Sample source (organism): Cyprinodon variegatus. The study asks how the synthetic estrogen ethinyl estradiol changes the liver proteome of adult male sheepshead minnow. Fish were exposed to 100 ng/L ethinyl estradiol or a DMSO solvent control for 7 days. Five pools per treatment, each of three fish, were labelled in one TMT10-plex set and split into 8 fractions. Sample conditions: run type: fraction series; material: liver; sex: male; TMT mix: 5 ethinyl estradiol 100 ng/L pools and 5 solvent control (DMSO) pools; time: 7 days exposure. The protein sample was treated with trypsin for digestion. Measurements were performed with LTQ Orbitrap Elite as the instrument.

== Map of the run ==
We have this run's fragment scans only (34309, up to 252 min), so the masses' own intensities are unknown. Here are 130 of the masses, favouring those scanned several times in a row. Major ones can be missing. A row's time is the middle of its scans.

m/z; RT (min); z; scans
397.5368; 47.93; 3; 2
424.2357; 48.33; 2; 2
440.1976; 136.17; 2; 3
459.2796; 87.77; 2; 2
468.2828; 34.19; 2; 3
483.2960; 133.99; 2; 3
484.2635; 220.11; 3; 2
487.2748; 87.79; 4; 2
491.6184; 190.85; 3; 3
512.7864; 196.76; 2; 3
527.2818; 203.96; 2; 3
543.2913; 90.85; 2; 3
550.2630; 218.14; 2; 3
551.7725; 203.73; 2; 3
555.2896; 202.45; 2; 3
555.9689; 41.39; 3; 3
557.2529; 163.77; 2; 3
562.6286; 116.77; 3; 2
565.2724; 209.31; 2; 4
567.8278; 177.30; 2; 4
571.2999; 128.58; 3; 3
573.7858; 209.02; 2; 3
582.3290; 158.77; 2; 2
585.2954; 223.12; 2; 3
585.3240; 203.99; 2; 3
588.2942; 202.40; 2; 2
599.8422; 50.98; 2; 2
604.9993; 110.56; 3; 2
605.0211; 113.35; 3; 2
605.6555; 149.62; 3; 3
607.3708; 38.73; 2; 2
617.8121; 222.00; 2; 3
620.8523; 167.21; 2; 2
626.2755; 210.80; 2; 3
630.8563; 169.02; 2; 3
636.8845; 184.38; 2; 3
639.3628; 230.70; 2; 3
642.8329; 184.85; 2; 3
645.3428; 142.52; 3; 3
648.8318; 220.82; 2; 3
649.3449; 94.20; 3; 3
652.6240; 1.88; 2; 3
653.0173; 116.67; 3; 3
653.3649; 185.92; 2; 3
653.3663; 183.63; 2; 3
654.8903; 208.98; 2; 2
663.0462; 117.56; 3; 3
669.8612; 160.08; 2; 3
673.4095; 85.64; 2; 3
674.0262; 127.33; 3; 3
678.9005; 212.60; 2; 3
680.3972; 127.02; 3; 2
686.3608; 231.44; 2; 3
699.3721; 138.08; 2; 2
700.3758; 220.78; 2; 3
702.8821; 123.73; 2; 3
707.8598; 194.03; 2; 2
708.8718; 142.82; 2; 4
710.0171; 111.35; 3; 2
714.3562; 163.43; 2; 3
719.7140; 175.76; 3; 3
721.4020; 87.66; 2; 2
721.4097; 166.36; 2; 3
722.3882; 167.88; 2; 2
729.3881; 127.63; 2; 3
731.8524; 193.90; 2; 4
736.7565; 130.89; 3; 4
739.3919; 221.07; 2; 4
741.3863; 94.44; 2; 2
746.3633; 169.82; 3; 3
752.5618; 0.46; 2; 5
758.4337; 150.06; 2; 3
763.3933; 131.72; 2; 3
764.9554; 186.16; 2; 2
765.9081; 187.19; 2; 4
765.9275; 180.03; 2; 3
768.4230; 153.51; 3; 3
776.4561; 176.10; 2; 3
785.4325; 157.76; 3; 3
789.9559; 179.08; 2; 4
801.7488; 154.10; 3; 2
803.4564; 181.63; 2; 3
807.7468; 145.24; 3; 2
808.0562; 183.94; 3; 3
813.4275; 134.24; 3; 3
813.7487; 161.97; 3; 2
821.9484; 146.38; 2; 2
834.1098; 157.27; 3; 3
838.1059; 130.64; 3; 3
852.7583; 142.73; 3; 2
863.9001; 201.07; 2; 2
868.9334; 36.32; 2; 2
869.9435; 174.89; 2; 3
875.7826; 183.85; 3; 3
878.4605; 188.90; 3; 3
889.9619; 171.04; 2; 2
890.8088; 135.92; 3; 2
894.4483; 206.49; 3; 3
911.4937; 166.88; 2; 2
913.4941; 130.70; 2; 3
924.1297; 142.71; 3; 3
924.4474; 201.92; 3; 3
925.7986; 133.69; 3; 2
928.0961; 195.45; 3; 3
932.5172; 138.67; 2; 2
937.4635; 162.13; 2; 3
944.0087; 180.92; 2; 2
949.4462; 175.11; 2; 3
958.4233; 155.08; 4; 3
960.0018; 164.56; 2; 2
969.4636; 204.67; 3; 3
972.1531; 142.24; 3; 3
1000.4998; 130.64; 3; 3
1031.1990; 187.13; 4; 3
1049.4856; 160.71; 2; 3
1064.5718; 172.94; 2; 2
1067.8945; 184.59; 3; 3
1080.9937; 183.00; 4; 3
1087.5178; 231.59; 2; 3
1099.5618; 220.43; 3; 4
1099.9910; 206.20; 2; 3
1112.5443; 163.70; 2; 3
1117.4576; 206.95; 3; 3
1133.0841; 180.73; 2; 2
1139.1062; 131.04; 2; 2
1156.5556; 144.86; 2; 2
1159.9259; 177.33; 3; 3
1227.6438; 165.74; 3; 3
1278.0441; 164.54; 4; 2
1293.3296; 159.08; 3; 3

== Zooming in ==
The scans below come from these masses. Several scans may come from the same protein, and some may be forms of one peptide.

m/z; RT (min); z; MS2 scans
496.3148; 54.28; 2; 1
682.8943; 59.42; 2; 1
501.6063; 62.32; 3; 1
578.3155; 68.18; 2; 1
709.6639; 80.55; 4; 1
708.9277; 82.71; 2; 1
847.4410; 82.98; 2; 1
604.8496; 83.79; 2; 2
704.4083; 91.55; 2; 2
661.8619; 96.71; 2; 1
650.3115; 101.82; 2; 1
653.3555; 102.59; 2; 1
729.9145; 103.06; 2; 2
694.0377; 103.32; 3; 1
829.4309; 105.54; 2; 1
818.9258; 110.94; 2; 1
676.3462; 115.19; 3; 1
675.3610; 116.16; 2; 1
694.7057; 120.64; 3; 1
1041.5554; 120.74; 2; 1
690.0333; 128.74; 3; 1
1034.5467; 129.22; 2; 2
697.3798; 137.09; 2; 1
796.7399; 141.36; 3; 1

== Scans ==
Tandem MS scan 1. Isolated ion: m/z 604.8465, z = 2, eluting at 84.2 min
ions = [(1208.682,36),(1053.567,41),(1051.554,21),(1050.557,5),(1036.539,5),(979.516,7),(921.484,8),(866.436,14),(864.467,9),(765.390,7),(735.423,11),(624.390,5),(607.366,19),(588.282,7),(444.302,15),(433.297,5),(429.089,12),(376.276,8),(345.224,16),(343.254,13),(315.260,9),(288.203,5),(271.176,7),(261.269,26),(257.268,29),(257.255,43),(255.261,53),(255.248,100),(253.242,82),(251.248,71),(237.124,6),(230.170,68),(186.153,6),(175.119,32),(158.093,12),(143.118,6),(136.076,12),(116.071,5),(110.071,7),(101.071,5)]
Proposed peptide: [TMT6plex]-LTYQEGLR
Match confidence: 99%
Labelled peaks:
175.119: y1
288.203: y2
345.224: y3
765.390: y6
866.436: y7
343.254: b1
444.302: b2
607.366: b3
735.423: b4
864.467: b5
921.484: b6
158.093: y1-17
271.176: y2-17
315.260: a1
1208.682: precursor
101.071: imm(Q)
136.076: imm(Y)
230.170: cleaved tag

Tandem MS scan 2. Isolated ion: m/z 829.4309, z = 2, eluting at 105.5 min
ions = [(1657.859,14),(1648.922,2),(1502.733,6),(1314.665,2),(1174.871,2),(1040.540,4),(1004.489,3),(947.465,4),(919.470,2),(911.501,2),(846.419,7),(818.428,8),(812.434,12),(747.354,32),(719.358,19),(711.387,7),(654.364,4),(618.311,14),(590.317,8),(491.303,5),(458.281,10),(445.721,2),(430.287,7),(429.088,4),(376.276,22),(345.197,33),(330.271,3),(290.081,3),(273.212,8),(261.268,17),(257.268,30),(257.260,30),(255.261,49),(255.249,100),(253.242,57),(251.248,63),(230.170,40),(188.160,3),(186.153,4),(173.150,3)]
Proposed peptide: [TMT6plex]-DLC[Carbamidomethyl]EVTGYDK[TMT6plex]
Match confidence: 99%
Labelled peaks:
376.276: y1
491.303: y2
654.364: y3
711.387: y4
812.434: y5
911.501: y6
1040.540: y7
345.197: b1
458.281: b2
618.311: b3
747.354: b4
846.419: b5
947.465: b6
1004.489: b7
430.287: a2
590.317: a3
719.358: a4
818.428: a5
919.470: a6
1657.859: precursor
230.170: cleaved tag

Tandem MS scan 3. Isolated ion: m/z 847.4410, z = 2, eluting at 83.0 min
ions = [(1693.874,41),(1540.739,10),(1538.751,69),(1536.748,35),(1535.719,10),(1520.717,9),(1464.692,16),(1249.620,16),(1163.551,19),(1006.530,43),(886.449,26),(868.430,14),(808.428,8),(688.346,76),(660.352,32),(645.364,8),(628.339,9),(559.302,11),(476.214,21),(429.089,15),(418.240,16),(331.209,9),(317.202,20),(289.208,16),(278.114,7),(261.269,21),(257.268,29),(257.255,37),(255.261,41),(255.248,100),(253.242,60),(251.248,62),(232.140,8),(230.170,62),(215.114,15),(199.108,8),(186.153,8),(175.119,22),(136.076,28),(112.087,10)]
Proposed peptide: [TMT6plex]-SQGGEPTYNISVGR
Match confidence: 99%
Labelled peaks:
175.119: y1
232.140: y2
331.209: y3
418.240: y4
645.364: y6
808.428: y7
1006.530: y9
1249.620: y12
317.202: b1
559.302: b4
688.346: b5
886.449: b7
1163.551: b9
215.114: y2-17
628.339: y6-17
868.430: b7-18
289.208: a1
660.352: a5
1693.874: precursor
476.214: PTYN internal
112.087: imm(R-17)
136.076: imm(Y)
230.170: cleaved tag

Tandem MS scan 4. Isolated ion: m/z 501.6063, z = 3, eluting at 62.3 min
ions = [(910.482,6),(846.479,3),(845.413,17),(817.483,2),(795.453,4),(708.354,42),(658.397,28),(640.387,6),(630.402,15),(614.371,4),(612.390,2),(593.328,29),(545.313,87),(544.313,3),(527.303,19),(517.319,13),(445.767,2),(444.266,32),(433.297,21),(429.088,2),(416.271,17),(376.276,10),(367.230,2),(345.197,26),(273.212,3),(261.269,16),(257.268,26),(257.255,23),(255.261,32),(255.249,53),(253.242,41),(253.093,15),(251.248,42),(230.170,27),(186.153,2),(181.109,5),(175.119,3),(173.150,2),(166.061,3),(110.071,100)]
Proposed peptide: [TMT6plex]-DVTIHDC[Carbamidomethyl]GK[TMT6plex]
Match confidence: 99%
Labelled peaks:
376.276: y1
433.297: y2
593.328: y3
708.354: y4
845.413: y5
345.197: b1
444.266: b2
545.313: b3
658.397: b4
795.453: b5
910.482: b6
527.303: b3-18
640.387: b4-18
416.271: a2
517.319: a3
630.402: a4
253.093: HD internal
110.071: imm(H)
230.170: cleaved tag

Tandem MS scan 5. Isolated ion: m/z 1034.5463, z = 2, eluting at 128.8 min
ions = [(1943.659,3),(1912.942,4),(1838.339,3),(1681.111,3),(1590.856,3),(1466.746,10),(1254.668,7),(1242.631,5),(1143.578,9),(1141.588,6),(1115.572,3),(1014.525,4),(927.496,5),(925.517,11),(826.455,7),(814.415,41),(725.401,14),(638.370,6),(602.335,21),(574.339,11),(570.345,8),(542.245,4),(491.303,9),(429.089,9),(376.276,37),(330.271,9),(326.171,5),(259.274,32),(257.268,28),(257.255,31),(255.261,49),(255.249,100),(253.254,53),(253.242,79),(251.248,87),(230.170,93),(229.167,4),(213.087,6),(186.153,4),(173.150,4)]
Proposed peptide: [Acetyl]-SDK[TMT6plex]PDISEVTSFDK[TMT6plex]
Match confidence: 99%
Labelled peaks:
376.276: y1
491.303: y2
638.370: y3
725.401: y4
826.455: y5
925.517: y6
1141.588: y8
1254.668: y9
1466.746: y11
602.335: b3
814.415: b5
927.496: b6
1014.525: b7
1143.578: b8
1242.631: b9
574.339: a3
1115.572: a8
326.171: PDI internal
542.245: PDISE internal
570.345: DK[TMT6plex]P internal
230.170: cleaved tag

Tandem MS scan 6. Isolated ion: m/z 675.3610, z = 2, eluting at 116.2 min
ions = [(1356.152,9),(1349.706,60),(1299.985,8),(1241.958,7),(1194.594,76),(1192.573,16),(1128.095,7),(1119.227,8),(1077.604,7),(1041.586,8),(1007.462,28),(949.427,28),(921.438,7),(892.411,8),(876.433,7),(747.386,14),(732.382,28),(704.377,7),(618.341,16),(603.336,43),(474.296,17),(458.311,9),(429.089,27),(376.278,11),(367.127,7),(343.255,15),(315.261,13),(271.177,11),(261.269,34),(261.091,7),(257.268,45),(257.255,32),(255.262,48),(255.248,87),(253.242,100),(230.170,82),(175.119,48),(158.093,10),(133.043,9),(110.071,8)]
Proposed peptide: [TMT6plex]-LMEEC[Carbamidomethyl]GLLR
Match confidence: 99%
Labelled peaks:
175.119: y1
458.311: y4
618.341: y5
747.386: y6
876.433: y7
1007.462: y8
343.255: b1
474.296: b2
603.336: b3
732.382: b4
892.411: b5
949.427: b6
158.093: y1-17
271.177: y2-17
315.261: a1
921.438: a6
1349.706: precursor
133.043: imm(C(cam))
230.170: cleaved tag

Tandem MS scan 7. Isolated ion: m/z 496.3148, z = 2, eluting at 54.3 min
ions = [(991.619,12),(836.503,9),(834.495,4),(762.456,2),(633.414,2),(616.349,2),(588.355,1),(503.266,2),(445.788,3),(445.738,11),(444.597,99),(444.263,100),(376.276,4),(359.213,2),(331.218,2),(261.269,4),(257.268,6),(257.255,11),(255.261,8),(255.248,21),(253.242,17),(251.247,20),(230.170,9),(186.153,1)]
Proposed peptide: unassigned

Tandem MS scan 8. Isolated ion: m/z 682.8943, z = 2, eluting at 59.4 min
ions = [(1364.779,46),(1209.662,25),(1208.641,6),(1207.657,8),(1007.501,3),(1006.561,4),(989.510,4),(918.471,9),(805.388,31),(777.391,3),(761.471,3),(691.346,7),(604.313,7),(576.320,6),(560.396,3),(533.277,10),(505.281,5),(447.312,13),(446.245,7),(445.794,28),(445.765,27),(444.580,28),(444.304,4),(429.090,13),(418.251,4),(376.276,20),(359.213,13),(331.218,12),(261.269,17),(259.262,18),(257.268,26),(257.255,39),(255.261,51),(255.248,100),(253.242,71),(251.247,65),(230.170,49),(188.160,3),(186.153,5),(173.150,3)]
Proposed peptide: [TMT6plex]-ESSASNIAK[TMT6plex]
Match confidence: 99%
Labelled peaks:
376.276: y1
447.312: y2
560.396: y3
761.471: y5
359.213: b1
446.245: b2
533.277: b3
604.313: b4
691.346: b5
805.388: b6
918.471: b7
989.510: b8
331.218: a1
418.251: a2
505.281: a3
576.320: a4
777.391: a6
1364.779: precursor
230.170: cleaved tag

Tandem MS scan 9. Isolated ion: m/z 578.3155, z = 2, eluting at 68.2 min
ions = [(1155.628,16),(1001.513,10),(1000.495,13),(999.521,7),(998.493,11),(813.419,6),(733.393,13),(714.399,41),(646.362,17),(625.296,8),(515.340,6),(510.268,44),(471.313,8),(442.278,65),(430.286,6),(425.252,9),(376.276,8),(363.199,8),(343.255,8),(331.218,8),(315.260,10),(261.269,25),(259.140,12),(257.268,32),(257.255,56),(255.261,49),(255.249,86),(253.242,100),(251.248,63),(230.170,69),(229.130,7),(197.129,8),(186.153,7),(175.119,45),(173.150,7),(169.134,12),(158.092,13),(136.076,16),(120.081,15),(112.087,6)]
Proposed peptide: [TMT6plex]-VSVYDSTR
Match confidence: 90%
Labelled peaks:
175.119: y1
363.199: y3
515.340: b3
158.092: y1-17
259.140: y2-17
1155.628: precursor
112.087: imm(R-17)
136.076: imm(Y)
230.170: cleaved tag

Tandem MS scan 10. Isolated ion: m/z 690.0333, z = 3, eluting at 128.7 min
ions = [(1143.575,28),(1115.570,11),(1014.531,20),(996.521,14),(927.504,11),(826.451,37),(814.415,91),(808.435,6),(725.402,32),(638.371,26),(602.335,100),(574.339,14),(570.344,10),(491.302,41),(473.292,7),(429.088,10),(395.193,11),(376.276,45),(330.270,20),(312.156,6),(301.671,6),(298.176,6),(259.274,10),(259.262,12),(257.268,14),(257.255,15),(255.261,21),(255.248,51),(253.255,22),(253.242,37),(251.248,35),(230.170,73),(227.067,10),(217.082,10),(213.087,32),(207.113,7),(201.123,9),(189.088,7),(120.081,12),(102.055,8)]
Same neutral mass as scan 5, in a different charge state and at about the same time. The peaks in common include scan 5's b6, b7, b8, y1, y2, y3, y4 and y5.
Proposed peptide: [Acetyl]-SDK[TMT6plex]PDISEVTSFDK[TMT6plex]
Match confidence: 99%
Labelled peaks:
376.276: y1
491.302: y2
638.371: y3
725.402: y4
826.451: y5
602.335: b3
301.671: b3^2
814.415: b5
927.504: b6
1014.531: b7
1143.575: b8
473.292: y2-18
808.435: y5-18
227.067: b2-18
996.521: b7-18
102.055: a1
217.082: a2
574.339: a3
189.088: TS internal
201.123: IS internal
213.087: PD internal
570.344: DK[TMT6plex]P internal
120.081: imm(F)
230.170: cleaved tag

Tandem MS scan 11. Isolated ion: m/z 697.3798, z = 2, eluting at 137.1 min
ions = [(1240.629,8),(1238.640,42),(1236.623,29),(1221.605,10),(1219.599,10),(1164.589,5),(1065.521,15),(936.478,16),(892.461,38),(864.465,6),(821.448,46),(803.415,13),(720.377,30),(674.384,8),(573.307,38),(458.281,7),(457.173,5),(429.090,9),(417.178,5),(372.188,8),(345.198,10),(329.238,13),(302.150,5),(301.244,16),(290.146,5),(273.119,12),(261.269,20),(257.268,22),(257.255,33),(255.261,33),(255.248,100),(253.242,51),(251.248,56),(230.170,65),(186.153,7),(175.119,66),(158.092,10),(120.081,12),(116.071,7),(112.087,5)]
Proposed peptide: [TMT6plex]-VEDFTALVDR
Match confidence: 99%
Labelled peaks:
175.119: y1
290.146: y2
674.384: y6
821.448: y7
936.478: y8
1065.521: y9
329.238: b1
458.281: b2
573.307: b3
720.377: b4
892.461: b6
158.092: y1-17
273.119: y2-17
372.188: y3-17
803.415: b5-18
301.244: a1
864.465: a6
112.087: imm(R-17)
120.081: imm(F)
230.170: cleaved tag

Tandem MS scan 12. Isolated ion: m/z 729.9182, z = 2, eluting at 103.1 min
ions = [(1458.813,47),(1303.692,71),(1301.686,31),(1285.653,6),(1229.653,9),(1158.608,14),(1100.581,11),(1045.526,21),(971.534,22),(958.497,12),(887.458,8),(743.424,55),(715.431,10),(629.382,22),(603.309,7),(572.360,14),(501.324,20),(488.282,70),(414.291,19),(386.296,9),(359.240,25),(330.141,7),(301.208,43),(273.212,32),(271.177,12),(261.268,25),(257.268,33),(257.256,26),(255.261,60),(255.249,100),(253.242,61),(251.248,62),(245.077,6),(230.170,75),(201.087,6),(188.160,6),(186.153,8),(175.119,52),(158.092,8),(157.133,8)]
Proposed peptide: [TMT6plex]-ALSAGNIDEAIR
Match confidence: 90%
Labelled peaks:
175.119: y1
359.240: y3
488.282: y4
603.309: y5
887.458: y8
958.497: y9
1045.526: y10
1158.608: y11
301.208: b1
414.291: b2
501.324: b3
572.360: b4
629.382: b5
743.424: b6
971.534: b8
1100.581: b9
158.092: y1-17
271.177: y2-17
273.212: a1
386.296: a2
715.431: a6
1458.813: precursor
201.087: EA internal
245.077: DE internal
330.141: SAGN internal
230.170: cleaved tag

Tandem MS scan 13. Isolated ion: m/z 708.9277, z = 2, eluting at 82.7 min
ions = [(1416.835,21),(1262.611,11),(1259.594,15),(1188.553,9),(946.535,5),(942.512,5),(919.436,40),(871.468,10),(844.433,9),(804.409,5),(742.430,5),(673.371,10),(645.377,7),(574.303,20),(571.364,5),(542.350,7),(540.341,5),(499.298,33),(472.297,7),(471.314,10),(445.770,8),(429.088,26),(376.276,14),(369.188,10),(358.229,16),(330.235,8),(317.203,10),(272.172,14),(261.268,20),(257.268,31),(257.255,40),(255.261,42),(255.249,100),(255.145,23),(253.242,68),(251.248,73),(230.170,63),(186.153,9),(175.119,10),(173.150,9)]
Proposed peptide: [TMT6plex]-QLAAEEAVK[TMT6plex]
Match confidence: 90%
Labelled peaks:
376.276: y1
946.535: y7
358.229: b1
471.314: b2
542.350: b3
742.430: b5
871.468: b6
942.512: b7
330.235: a1
230.170: cleaved tag
Probable second peptide in the scan: [TMT6plex]-SQEVMDINPR (2+, m/z 709.37): y1 175.119, y2 272.172, y4 499.298, b3 574.303, b4 673.371, b5 804.409, y7 844.433, b6 919.436

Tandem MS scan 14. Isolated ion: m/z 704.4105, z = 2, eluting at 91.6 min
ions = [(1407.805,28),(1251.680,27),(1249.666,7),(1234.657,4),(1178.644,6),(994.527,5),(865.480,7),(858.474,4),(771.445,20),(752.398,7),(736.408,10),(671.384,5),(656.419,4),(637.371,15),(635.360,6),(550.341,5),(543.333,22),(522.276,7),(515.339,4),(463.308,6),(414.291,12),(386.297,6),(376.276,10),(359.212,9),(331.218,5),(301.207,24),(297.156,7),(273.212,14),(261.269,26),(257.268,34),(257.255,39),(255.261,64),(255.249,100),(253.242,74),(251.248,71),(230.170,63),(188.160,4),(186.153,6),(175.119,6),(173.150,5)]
Proposed peptide: [TMT6plex]-ALELDSSSK[TMT6plex]
Match confidence: 99%
Labelled peaks:
376.276: y1
463.308: y2
550.341: y3
637.371: y4
752.398: y5
865.480: y6
994.527: y7
301.207: b1
414.291: b2
543.333: b3
656.419: b4
771.445: b5
858.474: b6
273.212: a1
386.297: a2
515.339: a3
1407.805: precursor
230.170: cleaved tag

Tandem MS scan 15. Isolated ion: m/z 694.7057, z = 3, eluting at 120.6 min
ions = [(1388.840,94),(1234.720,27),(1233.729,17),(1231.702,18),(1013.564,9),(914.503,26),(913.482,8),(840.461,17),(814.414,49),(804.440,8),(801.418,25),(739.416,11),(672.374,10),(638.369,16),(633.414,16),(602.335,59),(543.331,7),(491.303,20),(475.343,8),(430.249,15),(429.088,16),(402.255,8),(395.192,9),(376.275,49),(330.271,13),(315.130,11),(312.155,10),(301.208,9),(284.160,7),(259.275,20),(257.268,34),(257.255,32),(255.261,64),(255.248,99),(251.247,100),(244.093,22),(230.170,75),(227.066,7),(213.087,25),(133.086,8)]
Proposed peptide: [Acetyl]-SDK[TMT6plex]PDVTEVTTFDK[TMT6plex]
Match confidence: 99%
Labelled peaks:
376.275: y1
491.303: y2
638.369: y3
739.416: y4
840.461: y5
602.335: b3
814.414: b5
913.482: b6
227.066: b2-18
312.155: PDV internal
230.170: cleaved tag

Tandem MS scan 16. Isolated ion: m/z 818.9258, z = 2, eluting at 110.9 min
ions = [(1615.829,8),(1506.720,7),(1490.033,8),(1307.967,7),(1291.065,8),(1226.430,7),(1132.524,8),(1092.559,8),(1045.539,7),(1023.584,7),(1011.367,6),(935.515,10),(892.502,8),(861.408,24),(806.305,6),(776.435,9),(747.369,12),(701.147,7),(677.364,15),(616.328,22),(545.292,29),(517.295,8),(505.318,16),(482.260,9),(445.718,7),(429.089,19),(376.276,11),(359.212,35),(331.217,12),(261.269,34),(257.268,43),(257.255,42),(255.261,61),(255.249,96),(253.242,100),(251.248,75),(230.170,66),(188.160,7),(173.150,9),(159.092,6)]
Proposed peptide: [TMT6plex]-EWAMNVGDEK[TMT6plex]
Match confidence: 99%
Labelled peaks:
376.276: y1
505.318: y2
677.364: y4
776.435: y5
1092.559: y8
359.212: b1
545.292: b2
616.328: b3
747.369: b4
861.408: b5
1132.524: b8
331.217: a1
517.295: a2
159.092: imm(W)
230.170: cleaved tag

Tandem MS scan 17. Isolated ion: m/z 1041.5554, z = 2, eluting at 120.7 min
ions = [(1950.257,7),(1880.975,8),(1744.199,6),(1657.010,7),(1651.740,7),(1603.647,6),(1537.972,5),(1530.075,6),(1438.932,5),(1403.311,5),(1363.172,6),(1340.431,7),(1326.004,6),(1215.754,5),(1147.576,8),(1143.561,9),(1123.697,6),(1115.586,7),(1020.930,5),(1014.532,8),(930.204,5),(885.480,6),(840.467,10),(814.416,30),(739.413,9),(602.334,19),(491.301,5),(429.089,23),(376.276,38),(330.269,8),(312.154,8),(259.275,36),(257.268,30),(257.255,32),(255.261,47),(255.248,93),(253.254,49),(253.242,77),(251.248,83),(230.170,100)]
Same neutral mass as scan 15, in a different charge state and at about the same time. The peaks in common include that scan's b3, b5, y1, y2, y4 and y5.
Proposed peptide: [Acetyl]-SDK[TMT6plex]PDVTEVTTFDK[TMT6plex]
Match confidence: 99%
Labelled peaks:
376.276: y1
491.301: y2
739.413: y4
840.467: y5
602.334: b3
814.416: b5
1014.532: b7
1143.561: b8
230.170: cleaved tag

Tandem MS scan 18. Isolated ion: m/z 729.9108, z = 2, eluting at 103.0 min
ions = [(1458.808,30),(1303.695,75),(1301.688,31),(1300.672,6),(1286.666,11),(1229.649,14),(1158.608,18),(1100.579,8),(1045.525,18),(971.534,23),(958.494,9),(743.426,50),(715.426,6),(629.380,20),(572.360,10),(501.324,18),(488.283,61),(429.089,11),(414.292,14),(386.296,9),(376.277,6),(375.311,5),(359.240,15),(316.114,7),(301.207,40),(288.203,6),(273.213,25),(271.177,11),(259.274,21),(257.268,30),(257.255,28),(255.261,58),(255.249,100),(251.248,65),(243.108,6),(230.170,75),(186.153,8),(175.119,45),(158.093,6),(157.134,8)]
The same precursor as scan 12 and at about the same time. The peaks in common include that scan's b8, b9, y1, y3, y4, y9, y10 and y11.
Proposed peptide: [TMT6plex]-ALSAGNIDEAIR
Match confidence: 99%
Labelled peaks:
175.119: y1
288.203: y2
359.240: y3
488.283: y4
958.494: y9
1045.525: y10
1158.608: y11
301.207: b1
414.292: b2
501.324: b3
572.360: b4
629.380: b5
743.426: b6
971.534: b8
1100.579: b9
158.093: y1-17
271.177: y2-17
273.213: a1
386.296: a2
715.426: a6
1458.808: precursor
243.108: AGN internal
316.114: DEA internal
230.170: cleaved tag

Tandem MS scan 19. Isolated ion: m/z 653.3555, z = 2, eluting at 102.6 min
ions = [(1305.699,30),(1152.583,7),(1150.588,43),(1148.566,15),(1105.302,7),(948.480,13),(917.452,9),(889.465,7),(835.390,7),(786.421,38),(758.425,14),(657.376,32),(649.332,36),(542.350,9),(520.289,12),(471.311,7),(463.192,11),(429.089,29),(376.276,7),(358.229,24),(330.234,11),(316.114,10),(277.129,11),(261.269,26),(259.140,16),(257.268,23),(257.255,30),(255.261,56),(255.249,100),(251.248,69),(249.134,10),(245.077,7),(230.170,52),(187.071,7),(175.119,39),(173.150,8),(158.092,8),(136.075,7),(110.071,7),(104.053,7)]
Proposed peptide: [TMT6plex]-QLADEMLTR
Match confidence: 99%
Labelled peaks:
175.119: y1
520.289: y4
649.332: y5
835.390: y7
948.480: y8
358.229: b1
471.311: b2
542.350: b3
657.376: b4
786.421: b5
917.452: b6
158.092: y1-17
259.140: y2-17
330.234: a1
758.425: a5
889.465: a6
1305.699: precursor
316.114: ADE internal
104.053: imm(M)
230.170: cleaved tag

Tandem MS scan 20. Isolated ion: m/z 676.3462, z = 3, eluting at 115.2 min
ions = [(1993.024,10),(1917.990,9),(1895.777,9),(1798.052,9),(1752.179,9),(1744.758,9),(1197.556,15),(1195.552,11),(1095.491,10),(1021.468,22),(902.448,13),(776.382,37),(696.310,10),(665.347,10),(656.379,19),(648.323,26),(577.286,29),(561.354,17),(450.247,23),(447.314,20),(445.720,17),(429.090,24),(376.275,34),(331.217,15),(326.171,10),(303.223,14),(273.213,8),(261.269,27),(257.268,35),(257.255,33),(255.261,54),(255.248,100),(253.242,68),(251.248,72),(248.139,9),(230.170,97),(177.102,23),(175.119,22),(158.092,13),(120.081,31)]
Proposed peptide: [TMT6plex]-MSEAQFDGLEENAK[TMT6plex]
Match confidence: 95%
Labelled peaks:
376.275: y1
447.314: y2
561.354: y3
577.286: b3
648.323: b4
776.382: b5
1095.491: b8
120.081: imm(F)
230.170: cleaved tag

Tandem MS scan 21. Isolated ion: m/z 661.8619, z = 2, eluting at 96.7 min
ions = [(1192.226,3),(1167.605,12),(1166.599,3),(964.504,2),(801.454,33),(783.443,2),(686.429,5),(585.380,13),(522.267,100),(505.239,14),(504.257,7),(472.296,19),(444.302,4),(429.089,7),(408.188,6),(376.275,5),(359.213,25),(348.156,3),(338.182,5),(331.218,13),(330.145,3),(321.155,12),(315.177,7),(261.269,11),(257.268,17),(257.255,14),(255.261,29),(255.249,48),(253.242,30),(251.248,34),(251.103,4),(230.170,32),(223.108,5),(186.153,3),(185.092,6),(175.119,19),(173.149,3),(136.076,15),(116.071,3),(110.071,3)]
Proposed peptide: [TMT6plex]-ELLTDPSYR
Match confidence: 99%
Labelled peaks:
175.119: y1
338.182: y2
522.267: y4
964.504: y8
359.213: b1
472.296: b2
585.380: b3
686.429: b4
801.454: b5
321.155: y2-17
408.188: y3-17
504.257: y4-18
505.239: y4-17
783.443: b5-18
331.218: a1
444.302: a2
185.092: PS internal
223.108: SY-28 internal
251.103: SY internal
330.145: PSY-18 internal
348.156: PSY internal
136.076: imm(Y)
230.170: cleaved tag

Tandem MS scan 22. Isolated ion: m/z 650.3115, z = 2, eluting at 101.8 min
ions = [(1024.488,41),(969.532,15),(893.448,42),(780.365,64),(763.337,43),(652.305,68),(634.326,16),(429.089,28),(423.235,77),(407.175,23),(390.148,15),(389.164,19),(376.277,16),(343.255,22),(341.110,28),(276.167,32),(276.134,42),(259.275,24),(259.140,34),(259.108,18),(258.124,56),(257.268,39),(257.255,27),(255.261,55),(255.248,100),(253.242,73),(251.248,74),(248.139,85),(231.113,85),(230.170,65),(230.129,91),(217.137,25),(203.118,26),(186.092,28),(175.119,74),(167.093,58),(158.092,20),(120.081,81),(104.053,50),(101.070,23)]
Proposed peptide: QFMIQGGDFTR
Match confidence: 99%
Labelled peaks:
175.119: y1
276.167: y2
423.235: y3
652.305: y6
780.365: y7
893.448: y8
1024.488: y9
276.134: b2
407.175: b3
158.092: y1-17
259.140: y2-17
763.337: y7-17
258.124: b2-18
259.108: b2-17
389.164: b3-18
390.148: b3-17
101.070: a1
248.139: a2
104.053: imm(M)
120.081: imm(F)

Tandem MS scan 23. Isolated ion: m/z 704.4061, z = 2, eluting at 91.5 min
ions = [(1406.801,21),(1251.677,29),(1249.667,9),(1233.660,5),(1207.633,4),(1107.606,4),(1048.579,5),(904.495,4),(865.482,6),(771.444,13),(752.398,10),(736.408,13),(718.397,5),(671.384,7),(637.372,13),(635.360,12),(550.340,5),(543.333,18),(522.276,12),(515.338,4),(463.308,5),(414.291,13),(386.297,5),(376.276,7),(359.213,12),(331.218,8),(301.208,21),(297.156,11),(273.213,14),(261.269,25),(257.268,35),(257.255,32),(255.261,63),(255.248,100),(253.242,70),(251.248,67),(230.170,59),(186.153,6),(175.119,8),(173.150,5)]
The same precursor as scan 14 and at about the same time. The peaks in common include that scan's b3, b5, y1, y2, y3, y4, y5 and y6.
Proposed peptide: [TMT6plex]-ALELDSSSK[TMT6plex]
Match confidence: 99%
Labelled peaks:
376.276: y1
463.308: y2
550.340: y3
637.372: y4
752.398: y5
865.482: y6
1107.606: y8
301.208: b1
414.291: b2
543.333: b3
771.444: b5
273.213: a1
386.297: a2
515.338: a3
230.170: cleaved tag

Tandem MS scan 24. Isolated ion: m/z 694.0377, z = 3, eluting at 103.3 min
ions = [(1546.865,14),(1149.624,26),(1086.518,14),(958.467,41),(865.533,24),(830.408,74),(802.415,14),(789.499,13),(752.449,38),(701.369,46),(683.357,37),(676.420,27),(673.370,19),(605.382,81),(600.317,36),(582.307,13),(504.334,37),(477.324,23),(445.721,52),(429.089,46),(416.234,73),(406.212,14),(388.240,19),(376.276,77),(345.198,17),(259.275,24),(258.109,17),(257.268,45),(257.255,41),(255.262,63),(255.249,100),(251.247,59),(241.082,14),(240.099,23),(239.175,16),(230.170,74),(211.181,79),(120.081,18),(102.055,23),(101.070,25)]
Proposed peptide: [TMT6plex]-DAPSTEQQELFTQK[TMT6plex]
Match confidence: 99%
Labelled peaks:
376.276: y1
504.334: y2
605.382: y3
752.449: y4
865.533: y5
345.198: b1
416.234: b2
600.317: b4
701.369: b5
830.408: b6
958.467: b7
1086.518: b8
582.307: b4-18
683.357: b5-18
388.240: a2
673.370: a5
802.415: a6
240.099: EQ-18 internal
258.109: EQ internal
101.070: imm(Q)
102.055: imm(E)
120.081: imm(F)
230.170: cleaved tag

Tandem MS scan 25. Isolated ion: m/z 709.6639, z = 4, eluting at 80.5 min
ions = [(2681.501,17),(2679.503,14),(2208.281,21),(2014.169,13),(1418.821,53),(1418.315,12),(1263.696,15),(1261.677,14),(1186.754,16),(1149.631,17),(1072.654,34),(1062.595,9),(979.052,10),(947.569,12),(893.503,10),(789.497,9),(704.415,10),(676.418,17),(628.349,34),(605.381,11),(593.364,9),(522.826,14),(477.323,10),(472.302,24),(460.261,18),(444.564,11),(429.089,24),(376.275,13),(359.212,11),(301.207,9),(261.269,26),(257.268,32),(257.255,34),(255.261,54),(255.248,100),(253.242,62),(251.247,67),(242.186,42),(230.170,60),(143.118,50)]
Proposed peptide: [TMT6plex]-ETPAPPPK[TMT6plex]EEDLPENK[TMT6plex]K[TMT6plex]
Match confidence: 90%
Labelled peaks:
376.275: y1
1186.754: y6
2014.169: y11
704.415: y12^3
2208.281: y13
359.212: b1
460.261: b2
628.349: b4
1418.315: precursor^2
230.170: cleaved tag

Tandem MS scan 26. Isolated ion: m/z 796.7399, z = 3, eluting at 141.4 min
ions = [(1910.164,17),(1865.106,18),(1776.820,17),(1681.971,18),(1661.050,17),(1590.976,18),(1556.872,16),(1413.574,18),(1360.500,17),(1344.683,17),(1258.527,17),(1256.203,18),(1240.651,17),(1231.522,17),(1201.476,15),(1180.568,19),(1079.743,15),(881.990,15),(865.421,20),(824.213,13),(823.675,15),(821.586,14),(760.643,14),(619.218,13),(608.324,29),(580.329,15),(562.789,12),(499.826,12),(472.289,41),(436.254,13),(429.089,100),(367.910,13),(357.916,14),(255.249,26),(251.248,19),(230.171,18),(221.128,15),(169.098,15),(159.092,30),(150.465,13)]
Proposed peptide: [TMT6plex]-ASGYQELSDWPAVAPDPTVR
Match confidence: 60%
Labelled peaks:
472.289: y4
608.324: b4
865.421: b6
1180.568: b9
580.329: a4
159.092: imm(W)
230.171: cleaved tag

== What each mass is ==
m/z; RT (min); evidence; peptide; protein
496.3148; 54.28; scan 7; unlabelled; -
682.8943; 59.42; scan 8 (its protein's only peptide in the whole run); [TMT6plex]-ESSASNIAK[TMT6plex]; DnaJ homolog subfamily C member 11 (A0A3Q2CDM9) (rests on one peptide)
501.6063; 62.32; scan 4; [TMT6plex]-DVTIHDC[Carbamidomethyl]GK[TMT6plex]; Peptidyl-prolyl cis-trans isomerase (A0A3Q2C785)
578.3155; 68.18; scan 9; [TMT6plex]-VSVYDSTR; Adenosine deaminase RNA specific (A0A3Q2DL21)
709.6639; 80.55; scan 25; [TMT6plex]-ETPAPPPK[TMT6plex]EEDLPENK[TMT6plex]K[TMT6plex]; Stress-induced-phosphoprotein 1 (A0A3Q2DAR3)
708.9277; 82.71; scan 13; [TMT6plex]-QLAAEEAVK[TMT6plex]; Adenosine deaminase RNA specific (A0A3Q2DL21)
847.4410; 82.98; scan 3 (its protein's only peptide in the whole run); [TMT6plex]-SQGGEPTYNISVGR; Profilin (A0A3Q2CN37) (rests on one peptide)
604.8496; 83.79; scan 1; [TMT6plex]-LTYQEGLR; Stress-induced-phosphoprotein 1 (A0A3Q2DAR3)
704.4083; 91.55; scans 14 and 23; [TMT6plex]-ALELDSSSK[TMT6plex]; Stress-induced-phosphoprotein 1 (A0A3Q2DAR3)
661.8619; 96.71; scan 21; [TMT6plex]-ELLTDPSYR; Stress-induced-phosphoprotein 1 (A0A3Q2DAR3)
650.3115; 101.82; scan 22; QFMIQGGDFTR; Peptidyl-prolyl cis-trans isomerase (A0A3Q2C785)
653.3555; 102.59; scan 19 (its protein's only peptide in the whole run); [TMT6plex]-QLADEMLTR; Lamin B1 (A0A3Q2D1P1) (rests on one peptide)
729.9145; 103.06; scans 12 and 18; [TMT6plex]-ALSAGNIDEAIR; Stress-induced-phosphoprotein 1 (A0A3Q2DAR3)
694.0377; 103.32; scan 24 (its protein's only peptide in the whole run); [TMT6plex]-DAPSTEQQELFTQK[TMT6plex]; Serine/threonine protein phosphatase 2A regulatory subunit (A0A3Q2CCE3) (rests on one peptide)
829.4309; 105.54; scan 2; [TMT6plex]-DLC[Carbamidomethyl]EVTGYDK[TMT6plex]; Glycine cleavage system P protein (A0A3Q2D4F9)
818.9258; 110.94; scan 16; [TMT6plex]-EWAMNVGDEK[TMT6plex]; catechol O-methyltransferase (A0A3Q2G899)
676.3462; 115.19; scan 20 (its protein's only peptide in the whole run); [TMT6plex]-MSEAQFDGLEENAK[TMT6plex]; DnaJ homolog subfamily C member 25 (A0A3Q2D502) (rests on one peptide)
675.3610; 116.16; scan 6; [TMT6plex]-LMEEC[Carbamidomethyl]GLLR; catechol O-methyltransferase (A0A3Q2G899)
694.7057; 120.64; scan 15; [Acetyl]-SDK[TMT6plex]PDVTEVTTFDK[TMT6plex]; a variant or close relative of Thymosin beta (A0A3Q2DQN9)
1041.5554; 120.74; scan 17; [Acetyl]-SDK[TMT6plex]PDVTEVTTFDK[TMT6plex]; a variant or close relative of Thymosin beta (A0A3Q2DQN9)
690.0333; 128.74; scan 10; [Acetyl]-SDK[TMT6plex]PDISEVTSFDK[TMT6plex]; Thymosin beta (A0A3Q2DQN9)
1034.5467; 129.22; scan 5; [Acetyl]-SDK[TMT6plex]PDISEVTSFDK[TMT6plex]; Thymosin beta (A0A3Q2DQN9)
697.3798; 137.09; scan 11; [TMT6plex]-VEDFTALVDR; Glycine cleavage system P protein (A0A3Q2D4F9)
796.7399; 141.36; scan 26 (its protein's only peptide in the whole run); [TMT6plex]-ASGYQELSDWPAVAPDPTVR (uncertain); AP-3 complex subunit beta (A0A3Q2CYV7), if the peptide is right (rests on one peptide)

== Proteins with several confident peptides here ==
- Scans 1, 12, 14, 18, 21, 23 and 25: 5 peptides of Stress-induced-phosphoprotein 1 (A0A3Q2DAR3). These scans cover residues 14-25, 93-100, 145-153, 207-223 and 454-462 of its 543 residues.
- Scans 2 and 11: 2 peptides of Glycine cleavage system P protein (A0A3Q2D4F9). These scans cover residues 321-330 and 649-658 of its 1067 residues.
- Scans 4 and 22: 2 peptides of Peptidyl-prolyl cis-trans isomerase (A0A3Q2C785). These scans cover residues 99-109 and 196-204 of its 216 residues.
- Scans 5, 10, 15 and 17: 2 peptides of Thymosin beta (A0A3Q2DQN9) or of its close relatives.
- Scans 6 and 16: 2 peptides of catechol O-methyltransferase (A0A3Q2G899). These scans cover residues 87-96 and 203-211 of its 264 residues.
- Scans 9 and 13: 2 peptides of Adenosine deaminase RNA specific (A0A3Q2DL21). These scans cover residues 788-796 and 1212-1219 of its 1358 residues.